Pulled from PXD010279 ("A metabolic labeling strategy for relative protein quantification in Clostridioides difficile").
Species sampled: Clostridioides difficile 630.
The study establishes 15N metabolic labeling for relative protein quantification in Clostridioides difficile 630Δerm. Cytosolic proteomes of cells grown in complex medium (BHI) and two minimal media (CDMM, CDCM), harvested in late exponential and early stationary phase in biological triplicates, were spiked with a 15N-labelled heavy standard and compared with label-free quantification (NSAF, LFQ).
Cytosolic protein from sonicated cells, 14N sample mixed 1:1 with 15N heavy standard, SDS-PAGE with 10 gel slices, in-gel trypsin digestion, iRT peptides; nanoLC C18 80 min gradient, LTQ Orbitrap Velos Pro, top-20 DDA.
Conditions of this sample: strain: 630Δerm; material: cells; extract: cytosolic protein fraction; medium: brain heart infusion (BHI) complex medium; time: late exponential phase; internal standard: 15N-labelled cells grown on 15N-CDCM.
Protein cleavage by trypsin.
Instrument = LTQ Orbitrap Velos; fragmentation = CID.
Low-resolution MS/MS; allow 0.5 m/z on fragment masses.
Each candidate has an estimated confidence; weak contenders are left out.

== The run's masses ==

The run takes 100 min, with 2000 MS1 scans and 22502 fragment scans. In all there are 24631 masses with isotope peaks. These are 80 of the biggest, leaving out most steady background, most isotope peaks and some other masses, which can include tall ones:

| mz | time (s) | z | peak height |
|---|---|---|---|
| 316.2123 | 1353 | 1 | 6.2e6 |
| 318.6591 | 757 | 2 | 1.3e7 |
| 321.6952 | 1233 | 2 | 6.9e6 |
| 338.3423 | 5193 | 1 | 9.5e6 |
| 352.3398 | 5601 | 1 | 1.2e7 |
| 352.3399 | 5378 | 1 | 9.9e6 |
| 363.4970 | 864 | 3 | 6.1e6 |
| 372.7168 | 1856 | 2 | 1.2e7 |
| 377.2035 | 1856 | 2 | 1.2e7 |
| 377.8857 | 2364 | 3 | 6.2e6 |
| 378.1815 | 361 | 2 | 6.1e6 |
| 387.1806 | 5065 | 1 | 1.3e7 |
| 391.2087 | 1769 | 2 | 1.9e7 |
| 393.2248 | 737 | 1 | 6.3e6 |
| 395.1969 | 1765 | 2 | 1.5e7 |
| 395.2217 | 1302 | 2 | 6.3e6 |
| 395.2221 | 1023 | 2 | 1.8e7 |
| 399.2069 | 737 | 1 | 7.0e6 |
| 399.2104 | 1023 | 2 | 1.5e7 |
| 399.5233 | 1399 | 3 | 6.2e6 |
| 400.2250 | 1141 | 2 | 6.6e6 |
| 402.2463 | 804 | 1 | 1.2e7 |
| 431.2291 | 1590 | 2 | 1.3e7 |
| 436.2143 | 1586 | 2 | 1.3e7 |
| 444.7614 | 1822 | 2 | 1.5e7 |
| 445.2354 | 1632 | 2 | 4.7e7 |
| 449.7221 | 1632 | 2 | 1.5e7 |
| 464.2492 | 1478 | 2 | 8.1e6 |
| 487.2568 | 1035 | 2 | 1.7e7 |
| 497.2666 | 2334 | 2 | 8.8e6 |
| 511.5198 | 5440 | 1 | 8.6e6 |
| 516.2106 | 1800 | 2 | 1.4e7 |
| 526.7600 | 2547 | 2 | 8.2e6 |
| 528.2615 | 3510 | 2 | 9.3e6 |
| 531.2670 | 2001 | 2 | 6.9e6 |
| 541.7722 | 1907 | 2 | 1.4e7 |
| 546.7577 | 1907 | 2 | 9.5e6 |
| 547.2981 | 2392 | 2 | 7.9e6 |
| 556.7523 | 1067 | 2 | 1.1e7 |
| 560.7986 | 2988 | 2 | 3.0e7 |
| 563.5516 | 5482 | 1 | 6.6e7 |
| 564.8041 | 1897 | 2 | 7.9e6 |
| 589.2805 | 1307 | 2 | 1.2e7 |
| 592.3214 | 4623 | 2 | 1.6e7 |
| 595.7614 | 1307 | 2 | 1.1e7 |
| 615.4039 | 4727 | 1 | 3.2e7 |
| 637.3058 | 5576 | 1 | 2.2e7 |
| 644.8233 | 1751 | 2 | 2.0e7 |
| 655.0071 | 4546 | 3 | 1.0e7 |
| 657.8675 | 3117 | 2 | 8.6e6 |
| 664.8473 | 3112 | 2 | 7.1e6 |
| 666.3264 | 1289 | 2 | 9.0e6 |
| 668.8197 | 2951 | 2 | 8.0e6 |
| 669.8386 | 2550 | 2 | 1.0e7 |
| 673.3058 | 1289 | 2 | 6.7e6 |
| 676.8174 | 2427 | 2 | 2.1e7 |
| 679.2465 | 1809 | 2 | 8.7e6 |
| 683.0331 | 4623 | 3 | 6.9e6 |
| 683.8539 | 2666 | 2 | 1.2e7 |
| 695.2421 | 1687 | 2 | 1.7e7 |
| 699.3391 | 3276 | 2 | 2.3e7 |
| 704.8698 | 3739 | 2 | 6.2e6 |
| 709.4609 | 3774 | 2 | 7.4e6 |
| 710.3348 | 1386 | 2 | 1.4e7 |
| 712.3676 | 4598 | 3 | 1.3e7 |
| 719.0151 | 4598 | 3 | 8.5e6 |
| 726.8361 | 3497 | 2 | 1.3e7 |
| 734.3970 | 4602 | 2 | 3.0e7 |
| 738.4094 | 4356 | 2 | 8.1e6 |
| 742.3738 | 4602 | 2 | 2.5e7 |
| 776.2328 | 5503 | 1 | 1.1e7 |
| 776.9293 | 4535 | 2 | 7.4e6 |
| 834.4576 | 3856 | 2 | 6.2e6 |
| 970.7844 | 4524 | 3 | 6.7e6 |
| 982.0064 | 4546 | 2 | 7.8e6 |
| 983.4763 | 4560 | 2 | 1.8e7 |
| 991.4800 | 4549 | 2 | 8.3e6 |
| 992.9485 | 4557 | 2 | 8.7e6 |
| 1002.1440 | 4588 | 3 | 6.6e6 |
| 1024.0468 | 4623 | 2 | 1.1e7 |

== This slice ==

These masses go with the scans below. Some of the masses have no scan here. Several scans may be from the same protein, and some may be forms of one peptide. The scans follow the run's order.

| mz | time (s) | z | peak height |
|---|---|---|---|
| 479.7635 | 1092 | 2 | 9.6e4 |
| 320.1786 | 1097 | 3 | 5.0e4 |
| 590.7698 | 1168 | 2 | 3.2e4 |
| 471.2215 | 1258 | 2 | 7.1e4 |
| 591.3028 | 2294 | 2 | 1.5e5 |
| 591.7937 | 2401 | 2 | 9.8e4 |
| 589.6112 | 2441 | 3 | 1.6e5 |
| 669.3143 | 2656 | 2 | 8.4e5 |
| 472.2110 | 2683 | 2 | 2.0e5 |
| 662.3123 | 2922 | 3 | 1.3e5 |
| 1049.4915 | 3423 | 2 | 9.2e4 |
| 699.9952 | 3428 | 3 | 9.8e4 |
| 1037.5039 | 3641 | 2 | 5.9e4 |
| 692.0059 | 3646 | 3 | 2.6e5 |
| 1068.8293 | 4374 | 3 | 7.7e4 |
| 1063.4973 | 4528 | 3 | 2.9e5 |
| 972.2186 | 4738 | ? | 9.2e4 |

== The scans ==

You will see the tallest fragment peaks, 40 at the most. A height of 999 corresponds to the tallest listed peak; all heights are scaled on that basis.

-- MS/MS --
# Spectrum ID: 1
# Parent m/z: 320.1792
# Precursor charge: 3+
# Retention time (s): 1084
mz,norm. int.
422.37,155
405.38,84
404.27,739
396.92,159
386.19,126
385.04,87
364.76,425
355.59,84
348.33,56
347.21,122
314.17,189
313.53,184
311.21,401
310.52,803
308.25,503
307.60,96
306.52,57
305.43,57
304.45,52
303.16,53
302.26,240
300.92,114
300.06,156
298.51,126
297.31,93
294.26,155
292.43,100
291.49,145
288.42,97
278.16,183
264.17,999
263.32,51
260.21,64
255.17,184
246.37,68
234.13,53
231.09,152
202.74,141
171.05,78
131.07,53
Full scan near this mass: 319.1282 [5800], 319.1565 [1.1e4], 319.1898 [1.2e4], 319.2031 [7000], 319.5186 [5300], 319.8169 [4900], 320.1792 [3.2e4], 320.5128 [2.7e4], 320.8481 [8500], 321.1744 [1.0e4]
Matched peaks: 260.21 -> y2 +IK | 347.21 -> y3 +S | 404.27 -> y4 +G | 202.74 -> y4++ | 364.76 -> y7++ +KPV | 422.37 -> y8++ +D | 231.09 -> b2 +DD | 278.16 -> b5++ +KPV | 405.38 -> y4 isotope
Top candidate: DDKPVGSIK, confident, 99%

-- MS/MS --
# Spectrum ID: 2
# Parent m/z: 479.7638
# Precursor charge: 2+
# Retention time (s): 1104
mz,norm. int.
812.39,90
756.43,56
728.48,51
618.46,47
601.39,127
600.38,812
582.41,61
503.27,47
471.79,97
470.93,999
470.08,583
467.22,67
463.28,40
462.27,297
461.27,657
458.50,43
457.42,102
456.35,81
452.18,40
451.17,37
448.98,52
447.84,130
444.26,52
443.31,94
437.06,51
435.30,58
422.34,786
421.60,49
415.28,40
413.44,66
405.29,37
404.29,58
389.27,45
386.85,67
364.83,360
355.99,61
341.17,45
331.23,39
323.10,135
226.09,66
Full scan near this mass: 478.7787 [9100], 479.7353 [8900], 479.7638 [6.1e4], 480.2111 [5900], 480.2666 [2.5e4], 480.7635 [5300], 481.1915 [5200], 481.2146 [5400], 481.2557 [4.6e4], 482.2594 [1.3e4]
Same neutral mass as scan 1, at another charge and at about the same time. The peaks in common include scan 1's y4, y7++ and y8++.
Matched peaks: 404.29 -> y4 | 503.27 -> y5 +V | 600.38 -> y6 +P | 728.48 -> y7 +K | 364.83 -> y7++ | 422.34 -> y8++ +D | 456.35 -> b4 | 812.39 -> b8 | 582.41 -> y6-H2O | 341.17 -> b3-H2O | 331.23 -> a3 | 470.93 -> precursor-H2O++ | 601.39 -> y6 isotope
Top candidate: DDKPVGSIK, confident, 99%

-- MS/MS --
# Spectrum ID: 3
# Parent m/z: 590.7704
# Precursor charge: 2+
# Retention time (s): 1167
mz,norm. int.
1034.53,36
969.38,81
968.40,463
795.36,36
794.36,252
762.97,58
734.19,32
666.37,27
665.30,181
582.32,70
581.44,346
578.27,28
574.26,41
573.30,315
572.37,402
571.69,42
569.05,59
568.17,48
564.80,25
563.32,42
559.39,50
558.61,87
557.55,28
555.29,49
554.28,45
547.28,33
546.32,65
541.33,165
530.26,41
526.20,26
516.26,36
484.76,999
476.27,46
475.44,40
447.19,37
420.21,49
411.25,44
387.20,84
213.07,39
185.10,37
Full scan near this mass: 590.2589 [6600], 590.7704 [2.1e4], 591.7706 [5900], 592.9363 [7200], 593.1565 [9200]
Matched peaks: 447.19 -> y4 | 665.30 -> y6 +AM[+15.9949] | 794.36 -> y7 +E | 968.40 -> y8 +C[+71.0371] | 484.76 -> y8++ | 541.33 -> y9++ +L | 213.07 -> b2 +VL | 387.20 -> b3 +C[+71.0371] | 516.26 -> b4 +E | 734.19 -> b6 +AM[+15.9949] | 1034.53 -> b9 +DNA | 185.10 -> a2 | 581.44 -> precursor-H2O++ | 666.37 -> y6 isotope | 795.36 -> y7 isotope | 969.38 -> y8 isotope
Top candidate: VLC[+71.0371]EAM[+15.9949]DNAK, confident, 99%

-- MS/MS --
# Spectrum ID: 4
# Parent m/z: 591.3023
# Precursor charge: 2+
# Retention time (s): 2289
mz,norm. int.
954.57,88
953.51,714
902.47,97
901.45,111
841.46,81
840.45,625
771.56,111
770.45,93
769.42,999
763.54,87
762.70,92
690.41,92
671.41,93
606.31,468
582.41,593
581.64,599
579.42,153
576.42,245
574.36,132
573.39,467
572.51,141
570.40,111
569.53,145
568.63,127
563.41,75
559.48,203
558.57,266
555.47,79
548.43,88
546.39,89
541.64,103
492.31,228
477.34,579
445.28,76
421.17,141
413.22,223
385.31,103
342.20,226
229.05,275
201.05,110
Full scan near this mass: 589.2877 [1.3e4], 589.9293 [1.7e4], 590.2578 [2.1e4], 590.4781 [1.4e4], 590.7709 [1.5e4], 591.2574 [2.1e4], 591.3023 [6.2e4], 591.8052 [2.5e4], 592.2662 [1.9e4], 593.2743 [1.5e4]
Matched peaks: 421.17 -> y3 +M[+15.9949]VR | 492.31 -> y4 +A | 606.31 -> y5 +N | 769.42 -> y6 +Y | 840.45 -> y7 +A | 953.51 -> y8 +L | 477.34 -> y8++ | 229.05 -> b2 +VE | 342.20 -> b3 +L | 413.22 -> b4 +A | 576.42 -> b5 +Y | 690.41 -> b6 +N | 201.05 -> a2 | 385.31 -> a4 or y6++ | 770.45 -> y6 isotope | 841.46 -> y7 isotope | 954.57 -> y8 isotope
Top candidate: VELAYNAM[+15.9949]VR, confident, 99%

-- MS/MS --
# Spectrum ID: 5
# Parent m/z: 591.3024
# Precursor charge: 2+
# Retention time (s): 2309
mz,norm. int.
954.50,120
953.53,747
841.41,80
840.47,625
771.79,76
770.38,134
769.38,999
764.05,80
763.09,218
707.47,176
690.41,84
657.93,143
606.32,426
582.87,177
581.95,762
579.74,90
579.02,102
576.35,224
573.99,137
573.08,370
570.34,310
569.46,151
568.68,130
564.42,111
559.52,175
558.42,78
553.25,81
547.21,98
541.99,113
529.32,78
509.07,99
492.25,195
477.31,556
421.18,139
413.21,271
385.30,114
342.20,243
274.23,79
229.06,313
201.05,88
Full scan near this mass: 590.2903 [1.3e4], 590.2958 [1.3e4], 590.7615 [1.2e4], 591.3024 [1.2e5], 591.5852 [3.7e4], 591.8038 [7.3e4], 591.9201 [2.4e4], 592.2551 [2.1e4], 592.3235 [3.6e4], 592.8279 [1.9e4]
The same precursor as scan 4 and at about the same time. Shared peaks include scan 4's b6, y3, y4, y5, y6, y7, y8 and y8++.
Matched peaks: 274.23 -> y2 +VR | 421.18 -> y3 +M[+15.9949] | 492.25 -> y4 +A | 606.32 -> y5 +N | 769.38 -> y6 +Y | 840.47 -> y7 +A | 953.53 -> y8 +L | 477.31 -> y8++ | 541.99 -> y9++ +E | 229.06 -> b2 +VE | 342.20 -> b3 +L | 413.21 -> b4 +A | 576.35 -> b5 +Y | 690.41 -> b6 +N | 558.42 -> b5-H2O | 201.05 -> a2 | 385.30 -> y6++ or a4 | 581.95 -> precursor-H2O++ | 770.38 -> y6 isotope | 841.41 -> y7 isotope | 954.50 -> y8 isotope
Top candidate: VELAYNAM[+15.9949]VR, confident, 99%

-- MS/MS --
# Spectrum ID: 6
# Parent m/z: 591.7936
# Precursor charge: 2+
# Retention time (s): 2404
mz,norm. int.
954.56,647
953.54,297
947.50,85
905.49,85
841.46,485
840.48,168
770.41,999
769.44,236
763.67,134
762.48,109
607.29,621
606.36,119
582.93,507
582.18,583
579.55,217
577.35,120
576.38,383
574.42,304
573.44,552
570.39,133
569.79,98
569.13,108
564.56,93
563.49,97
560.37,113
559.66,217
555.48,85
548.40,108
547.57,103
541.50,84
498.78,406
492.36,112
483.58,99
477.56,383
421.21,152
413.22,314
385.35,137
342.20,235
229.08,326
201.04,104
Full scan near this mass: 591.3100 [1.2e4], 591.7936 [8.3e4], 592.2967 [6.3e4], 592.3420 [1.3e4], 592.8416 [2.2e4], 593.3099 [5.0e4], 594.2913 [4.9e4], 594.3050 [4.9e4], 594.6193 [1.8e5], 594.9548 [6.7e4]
Relative to scan 5, this peptide measures about 0.98 Da heavier. Recurring here: scan 5's b2, b3, b4, b5, y3 and y4.
Matched peaks: 421.21 -> y3 +M[+15.9949]VR | 492.36 -> y4 +A | 607.29 -> y5 +N[+0.9840] | 770.41 -> y6 +Y | 841.46 -> y7 +A | 954.56 -> y8 +L | 229.08 -> b2 +VE | 342.20 -> b3 +L | 413.22 -> b4 +A | 576.38 -> b5 +Y | 762.48 -> b7 +N[+0.9840]A | 201.04 -> a2 | 577.35 -> b5 isotope
Top candidate: VELAYN[+0.9840]AM[+15.9949]VR, probable, 95%

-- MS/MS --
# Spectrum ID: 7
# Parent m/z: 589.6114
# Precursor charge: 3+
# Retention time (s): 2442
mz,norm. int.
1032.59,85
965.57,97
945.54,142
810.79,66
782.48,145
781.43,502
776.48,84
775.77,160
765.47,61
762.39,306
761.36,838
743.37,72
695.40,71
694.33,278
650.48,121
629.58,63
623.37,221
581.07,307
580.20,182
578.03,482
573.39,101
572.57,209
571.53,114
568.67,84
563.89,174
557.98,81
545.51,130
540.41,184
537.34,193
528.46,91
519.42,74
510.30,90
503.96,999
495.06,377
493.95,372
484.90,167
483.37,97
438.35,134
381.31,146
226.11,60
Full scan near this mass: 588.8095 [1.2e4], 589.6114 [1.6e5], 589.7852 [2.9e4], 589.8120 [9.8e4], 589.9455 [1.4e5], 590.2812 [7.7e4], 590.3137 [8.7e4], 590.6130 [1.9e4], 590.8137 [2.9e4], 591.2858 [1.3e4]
Matched peaks: 510.30 -> y4 | 623.37 -> y5 +L | 781.43 -> y7 +SA | 503.96 -> y9++ +PQ | 761.36 -> b7 | 493.95 -> b9++ +PQ | 537.34 -> b10++ +S | 629.58 -> b12++ +AL | 810.79 -> b15++ +EYA | 743.37 -> b7-H2O | 484.90 -> b9-H2O++ | 528.46 -> b10-H2O++ | 563.89 -> b11-H2O++ | 381.31 -> y3 or b7++ | 775.77 -> y14++ or b14++ | 762.39 -> b7 isotope | 782.48 -> y7 isotope
Top candidate: TDGRDTDPQSALEYAK, confident, 99%

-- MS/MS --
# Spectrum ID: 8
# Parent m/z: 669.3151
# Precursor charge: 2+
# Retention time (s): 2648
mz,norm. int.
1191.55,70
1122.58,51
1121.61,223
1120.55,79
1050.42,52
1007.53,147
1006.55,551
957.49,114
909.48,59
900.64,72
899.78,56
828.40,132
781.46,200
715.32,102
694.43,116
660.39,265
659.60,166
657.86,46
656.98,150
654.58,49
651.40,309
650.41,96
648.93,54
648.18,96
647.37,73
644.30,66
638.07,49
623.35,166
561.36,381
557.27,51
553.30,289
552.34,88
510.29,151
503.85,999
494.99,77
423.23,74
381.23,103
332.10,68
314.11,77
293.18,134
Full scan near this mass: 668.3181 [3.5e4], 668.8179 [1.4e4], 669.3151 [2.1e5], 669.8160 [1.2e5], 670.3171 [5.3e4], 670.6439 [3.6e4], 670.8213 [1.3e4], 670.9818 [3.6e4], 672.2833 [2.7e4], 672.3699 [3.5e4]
Relative to scan 7, the neutral mass is about 429.20 Da lighter. Recurring here: scan 7's y4, y5, y7 and y9++. Moved by the same mass: that scan's b7 to 332.10 (b3 here).
Matched peaks: 381.23 -> y3 +YAK | 510.29 -> y4 +E | 623.35 -> y5 +L | 694.43 -> y6 +A | 781.46 -> y7 +S | 909.48 -> y8 +Q | 1006.55 -> y9 +P | 503.85 -> y9++ | 1121.61 -> y10 +D | 561.36 -> y10++ | 332.10 -> b3 +DTD | 557.27 -> b5 +PQ | 644.30 -> b6 +S | 715.32 -> b7 +A | 828.40 -> b8 +L | 957.49 -> b9 +E | 1120.55 -> b10 +Y | 1191.55 -> b11 +A | 494.99 -> y9-H2O++ | 552.34 -> y10-H2O++ | 314.11 -> b3-H2O | 660.39 -> precursor-H2O++ | 1007.53 -> y9 isotope | 1122.58 -> y10 isotope
Top candidate: DTDPQSALEYAK, confident, 99%

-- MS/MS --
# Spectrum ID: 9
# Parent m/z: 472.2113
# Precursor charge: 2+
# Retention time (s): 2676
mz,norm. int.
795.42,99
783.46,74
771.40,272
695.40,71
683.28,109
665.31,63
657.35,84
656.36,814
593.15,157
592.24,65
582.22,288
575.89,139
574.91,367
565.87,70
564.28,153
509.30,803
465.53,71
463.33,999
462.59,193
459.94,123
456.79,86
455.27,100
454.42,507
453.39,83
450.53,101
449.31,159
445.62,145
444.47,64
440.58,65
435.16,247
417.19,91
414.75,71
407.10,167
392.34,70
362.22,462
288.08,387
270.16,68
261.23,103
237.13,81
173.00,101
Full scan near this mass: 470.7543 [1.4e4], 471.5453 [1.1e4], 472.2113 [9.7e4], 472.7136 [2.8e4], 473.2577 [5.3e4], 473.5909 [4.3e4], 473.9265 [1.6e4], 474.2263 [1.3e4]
Matched peaks: 261.23 -> y2 +NK | 362.22 -> y3 +T | 509.30 -> y4 +F | 656.36 -> y5 +F | 771.40 -> y6 +D | 414.75 -> y7++ +G | 173.00 -> b2 +DG | 288.08 -> b3 +D | 435.16 -> b4 +F | 582.22 -> b5 +F | 683.28 -> b6 +T | 270.16 -> b3-H2O | 417.19 -> b4-H2O | 564.28 -> b5-H2O | 665.31 -> b6-H2O | 463.33 -> precursor-H2O++ | 657.35 -> y5 isotope
Top candidate: DGDFFTNK, confident, 99%

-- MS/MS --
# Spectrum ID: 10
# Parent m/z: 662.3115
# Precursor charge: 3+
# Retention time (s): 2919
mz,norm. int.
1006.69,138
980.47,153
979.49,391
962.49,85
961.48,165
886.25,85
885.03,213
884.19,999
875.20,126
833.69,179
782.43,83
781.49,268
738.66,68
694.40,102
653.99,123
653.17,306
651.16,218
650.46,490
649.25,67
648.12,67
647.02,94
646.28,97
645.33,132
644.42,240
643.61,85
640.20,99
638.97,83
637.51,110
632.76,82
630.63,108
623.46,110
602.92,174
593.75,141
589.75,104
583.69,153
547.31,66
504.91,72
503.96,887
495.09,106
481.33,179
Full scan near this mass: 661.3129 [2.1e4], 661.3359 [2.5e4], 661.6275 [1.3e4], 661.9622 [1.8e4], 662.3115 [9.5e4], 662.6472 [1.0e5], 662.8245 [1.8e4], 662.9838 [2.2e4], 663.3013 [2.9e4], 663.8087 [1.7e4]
Against scan 7, this peptide measures about 218.10 Da heavier. The peaks in common include scan 7's y5, y7 and y9++. Moved by the same mass: scan 7's b7 to 979.49 (b9 here).
Matched peaks: 623.46 -> y5 | 694.40 -> y6 +A | 781.49 -> y7 +S | 1006.69 -> y9 +PQ | 503.96 -> y9++ | 833.69 -> y15++ | 884.19 -> y16++ +T | 638.97 -> y17+++ +F | 979.49 -> b9 | 637.51 -> b12-H2O++ | 602.92 -> b11++ or y11-H2O++ | 782.43 -> y7 isotope | 980.47 -> b9 isotope
Top candidate: AFTDGRDTDPQSALEYAK, probable, 90%

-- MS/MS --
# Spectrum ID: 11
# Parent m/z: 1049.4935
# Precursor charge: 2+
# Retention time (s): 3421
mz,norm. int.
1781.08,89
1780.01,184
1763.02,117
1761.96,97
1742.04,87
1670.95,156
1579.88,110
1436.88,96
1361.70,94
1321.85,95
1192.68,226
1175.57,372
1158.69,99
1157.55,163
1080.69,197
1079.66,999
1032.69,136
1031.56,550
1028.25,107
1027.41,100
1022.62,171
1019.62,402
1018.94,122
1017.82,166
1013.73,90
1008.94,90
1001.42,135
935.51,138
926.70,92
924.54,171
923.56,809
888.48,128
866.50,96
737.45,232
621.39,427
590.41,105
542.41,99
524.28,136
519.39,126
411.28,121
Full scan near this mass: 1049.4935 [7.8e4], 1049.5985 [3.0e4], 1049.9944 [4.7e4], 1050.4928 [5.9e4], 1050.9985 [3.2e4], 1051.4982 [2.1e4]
Matched peaks: 519.39 -> y5 | 590.41 -> y6 +A | 737.45 -> y7 +F | 866.50 -> y8 +E | 923.56 -> y9 +G | 1022.62 -> y10 +V | 1079.66 -> y11 +G | 1192.68 -> y12 +I | 1321.85 -> y13 +E | 1436.88 -> y14 +D | 1670.95 -> y16 +SM[+15.9949] | 1742.04 -> y17 +A | 935.51 -> y18++ +Q | 1019.62 -> b9 | 1175.57 -> b11 +GV | 1361.70 -> b13 +GE | 1579.88 -> b15 +FA | 1780.01 -> b17 +TV | 926.70 -> y18-H2O++ | 411.28 -> b4-NH3 | 888.48 -> b8-H2O | 1001.42 -> b9-H2O | 1157.55 -> b11-H2O | 1761.96 -> b17-H2O | 924.54 -> y9 isotope | 1080.69 -> y11 isotope | 1158.69 -> b11-H2O isotope | 1781.08 -> b17 isotope
Top candidate: EVQASM[+15.9949]DEIGVGEFATVSGR, confident, 99%

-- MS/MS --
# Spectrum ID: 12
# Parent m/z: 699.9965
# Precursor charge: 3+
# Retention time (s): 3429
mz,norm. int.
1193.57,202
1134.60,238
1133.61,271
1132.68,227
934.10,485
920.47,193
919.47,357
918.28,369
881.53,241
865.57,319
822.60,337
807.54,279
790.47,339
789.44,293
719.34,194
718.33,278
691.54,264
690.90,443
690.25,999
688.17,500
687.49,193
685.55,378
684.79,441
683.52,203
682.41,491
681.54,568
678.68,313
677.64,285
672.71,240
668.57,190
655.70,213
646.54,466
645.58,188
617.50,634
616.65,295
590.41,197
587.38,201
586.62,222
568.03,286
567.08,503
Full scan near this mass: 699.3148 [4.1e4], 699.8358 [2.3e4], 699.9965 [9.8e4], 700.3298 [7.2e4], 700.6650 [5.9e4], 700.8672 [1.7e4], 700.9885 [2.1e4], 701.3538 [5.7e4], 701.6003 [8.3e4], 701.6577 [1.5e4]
Matched peaks: 590.41 -> y6 | 616.65 -> b12++ | 681.54 -> b13++ +E | 790.47 -> b15++ +FA | 934.10 -> b18++ +TVS | 881.53 -> b17-H2O++
Top candidate: EVQASM[+15.9949]DEIGVGEFATVSGR, possible, 60%; none of these, possible, 40%

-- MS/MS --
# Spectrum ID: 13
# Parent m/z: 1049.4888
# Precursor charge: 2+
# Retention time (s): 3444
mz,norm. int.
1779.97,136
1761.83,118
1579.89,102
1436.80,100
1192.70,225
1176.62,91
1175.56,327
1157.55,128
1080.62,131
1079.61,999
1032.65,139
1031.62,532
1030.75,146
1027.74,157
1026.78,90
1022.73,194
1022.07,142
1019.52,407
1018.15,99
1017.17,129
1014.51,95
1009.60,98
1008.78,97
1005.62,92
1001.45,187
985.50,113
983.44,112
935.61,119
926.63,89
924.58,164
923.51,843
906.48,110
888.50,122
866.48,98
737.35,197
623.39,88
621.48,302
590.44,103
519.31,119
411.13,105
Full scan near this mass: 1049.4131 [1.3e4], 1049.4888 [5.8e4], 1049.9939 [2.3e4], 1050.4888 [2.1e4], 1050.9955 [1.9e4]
Same precursor as scan 11 and at about the same time. The peaks in common include scan 11's y7, y8, y9, y10, y11, y12, y14 and y18++.
Matched peaks: 519.31 -> y5 | 590.44 -> y6 +A | 737.35 -> y7 +F | 866.48 -> y8 +E | 923.51 -> y9 +G | 1022.73 -> y10 +V | 1079.61 -> y11 +G | 1192.70 -> y12 +I | 1436.80 -> y14 +DE | 935.61 -> y18++ | 1019.52 -> b9 | 1175.56 -> b11 +GV | 1579.89 -> b15 | 1779.97 -> b17 +TV | 1005.62 -> y10-NH3 | 926.63 -> y18-H2O++ | 411.13 -> b4-NH3 | 888.50 -> b8-H2O | 1001.45 -> b9-H2O | 1157.55 -> b11-H2O | 1761.83 -> b17-H2O | 906.48 -> b8 or y9-NH3 | 924.58 -> y9 isotope | 1080.62 -> y11 isotope | 1176.62 -> b11 isotope
Top candidate: EVQASM[+15.9949]DEIGVGEFATVSGR, confident, 99%

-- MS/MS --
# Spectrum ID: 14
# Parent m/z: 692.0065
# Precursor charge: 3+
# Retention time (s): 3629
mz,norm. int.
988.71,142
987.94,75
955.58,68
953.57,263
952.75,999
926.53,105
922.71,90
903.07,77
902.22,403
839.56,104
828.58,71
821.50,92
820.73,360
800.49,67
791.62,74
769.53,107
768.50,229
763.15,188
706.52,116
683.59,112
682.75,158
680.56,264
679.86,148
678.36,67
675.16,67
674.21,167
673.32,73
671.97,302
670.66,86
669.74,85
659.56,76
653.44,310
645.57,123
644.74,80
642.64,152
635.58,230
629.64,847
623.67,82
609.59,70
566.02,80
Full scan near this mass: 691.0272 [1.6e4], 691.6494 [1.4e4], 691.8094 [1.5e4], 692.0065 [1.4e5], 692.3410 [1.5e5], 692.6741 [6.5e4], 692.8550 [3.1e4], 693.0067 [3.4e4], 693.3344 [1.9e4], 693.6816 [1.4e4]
Matched peaks: 768.50 -> y6 | 839.56 -> y7 +A | 926.53 -> y8 +S | 642.64 -> y11++ +PEM | 706.52 -> y12++ +K | 763.15 -> y13++ +L | 820.73 -> y14++ +D | 902.22 -> y15++ +Y | 952.75 -> y16++ +T | 987.94 -> y17++ +A | 566.02 -> b10-H2O++ | 609.59 -> b11-H2O++ | 955.58 -> b17-H2O++ | 635.58 -> y16+++ or a6 | 769.53 -> y6 isotope
Top candidate: VATYDLKPEMSAYELTDK, confident, 99%

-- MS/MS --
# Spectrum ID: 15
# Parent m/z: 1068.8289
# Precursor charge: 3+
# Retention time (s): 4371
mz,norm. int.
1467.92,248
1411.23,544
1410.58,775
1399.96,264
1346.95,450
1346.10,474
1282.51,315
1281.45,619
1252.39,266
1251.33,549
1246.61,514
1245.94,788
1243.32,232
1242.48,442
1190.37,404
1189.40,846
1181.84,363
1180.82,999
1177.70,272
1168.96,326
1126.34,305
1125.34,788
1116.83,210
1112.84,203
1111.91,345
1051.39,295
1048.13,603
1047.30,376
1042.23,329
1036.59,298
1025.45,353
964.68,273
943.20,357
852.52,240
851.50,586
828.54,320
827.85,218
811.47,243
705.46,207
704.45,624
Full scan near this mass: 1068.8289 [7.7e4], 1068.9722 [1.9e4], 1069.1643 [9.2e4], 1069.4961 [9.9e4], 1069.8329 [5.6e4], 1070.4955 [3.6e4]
Matched peaks: 704.45 -> y6 | 851.50 -> y7 +M[+15.9949] | 964.68 -> y8 +I | 827.85 -> y14++ | 943.20 -> y16++ +DD | 1125.34 -> y19++ +NSY | 1189.40 -> y20++ +Q | 1245.94 -> y21++ +I | 1281.45 -> y22++ +A | 1346.10 -> y23++ +E | 1410.58 -> y24++ +E | 1177.70 -> b21++ | 1251.33 -> b22++ +M[+15.9949] | 1399.96 -> b25++ +PTV | 811.47 -> b8-NH3 | 705.46 -> y6 isotope | 852.52 -> y7 isotope
Top candidate: ANSIEEAIQNSYDDGKNDEFIM[+15.9949]PTVIM[+15.9949]K, probable, 90%

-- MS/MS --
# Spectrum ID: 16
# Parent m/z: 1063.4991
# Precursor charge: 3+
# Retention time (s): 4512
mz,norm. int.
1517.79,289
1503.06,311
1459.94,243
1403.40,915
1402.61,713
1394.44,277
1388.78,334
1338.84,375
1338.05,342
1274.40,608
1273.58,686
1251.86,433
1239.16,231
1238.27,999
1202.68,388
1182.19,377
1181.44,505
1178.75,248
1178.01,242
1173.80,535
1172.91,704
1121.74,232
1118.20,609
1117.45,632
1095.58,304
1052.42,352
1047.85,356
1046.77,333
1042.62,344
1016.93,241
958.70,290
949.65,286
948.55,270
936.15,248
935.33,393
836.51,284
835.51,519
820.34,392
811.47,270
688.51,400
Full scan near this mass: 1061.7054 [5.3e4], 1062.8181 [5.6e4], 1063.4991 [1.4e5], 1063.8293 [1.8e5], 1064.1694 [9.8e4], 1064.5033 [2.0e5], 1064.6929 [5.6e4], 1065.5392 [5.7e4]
Relative to scan 15, the neutral mass is about 15.99 Da lighter. Shared peaks include scan 15's b21++. Shifted by that mass, divided by the ion's charge: scan 15's y6 to 688.51, y7 to 835.51, y8 to 948.55, y14++ to 820.34, y19++ to 1117.45.
Matched peaks: 688.51 -> y6 | 835.51 -> y7 +M[+15.9949] | 948.55 -> y8 +I | 1095.58 -> y9 +F | 820.34 -> y14++ | 1016.93 -> y17++ +YDD | 1117.45 -> y19++ +NS | 1181.44 -> y20++ +Q | 1273.58 -> y22++ +AI | 1338.05 -> y23++ +E | 1402.61 -> y24++ +E | 1047.85 -> b19++ | 1178.01 -> b21++ +FI | 935.33 -> y16++ or y24+++ | 836.51 -> y7 isotope
Top candidate: ANSIEEAIQNSYDDGKNDEFIM[+15.9949]PTVIMK, probable, 85%; none of these, unlikely, 15%

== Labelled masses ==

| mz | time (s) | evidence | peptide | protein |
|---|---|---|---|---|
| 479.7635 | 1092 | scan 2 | DDKPVGSIK | gpmI |
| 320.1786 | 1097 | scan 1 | DDKPVGSIK | gpmI |
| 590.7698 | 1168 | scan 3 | VLC[+71.0371]EAM[+15.9949]DNAK | gpmI |
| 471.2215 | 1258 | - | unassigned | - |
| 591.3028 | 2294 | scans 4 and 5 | VELAYNAM[+15.9949]VR | gpmI |
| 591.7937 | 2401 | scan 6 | VELAYN[+0.9840]AM[+15.9949]VR | gpmI |
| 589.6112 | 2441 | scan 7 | TDGRDTDPQSALEYAK | gpmI |
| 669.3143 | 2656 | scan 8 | DTDPQSALEYAK | gpmI |
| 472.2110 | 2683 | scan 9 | DGDFFTNK | gpmI |
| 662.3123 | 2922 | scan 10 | AFTDGRDTDPQSALEYAK | gpmI |
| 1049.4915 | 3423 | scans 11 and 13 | EVQASM[+15.9949]DEIGVGEFATVSGR | gpmI |
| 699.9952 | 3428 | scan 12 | EVQASM[+15.9949]DEIGVGEFATVSGR (uncertain) | gpmI, if the peptide is right |
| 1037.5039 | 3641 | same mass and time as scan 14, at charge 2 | VATYDLKPEMSAYELTDK | gpmI |
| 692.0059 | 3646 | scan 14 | VATYDLKPEMSAYELTDK | gpmI |
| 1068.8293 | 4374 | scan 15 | ANSIEEAIQNSYDDGKNDEFIM[+15.9949]PTVIM[+15.9949]K | gpmI |
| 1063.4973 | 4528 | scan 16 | ANSIEEAIQNSYDDGKNDEFIM[+15.9949]PTVIMK | gpmI |
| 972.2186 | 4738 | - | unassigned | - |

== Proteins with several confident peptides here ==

- Scans 1, 2, 3, 4, 5, 6, 7, 8, 9, 10, 11, 13, 14, 15 and 16: 10 peptides of 2,3-bisphosphoglycerate-independent phosphoglycerate mutase (gpmI, Q181T7). These scans cover residues 88-105, 146-183, 196-205, 211-247 and 360-377 of its 510 residues. Scan 12 may belong here too.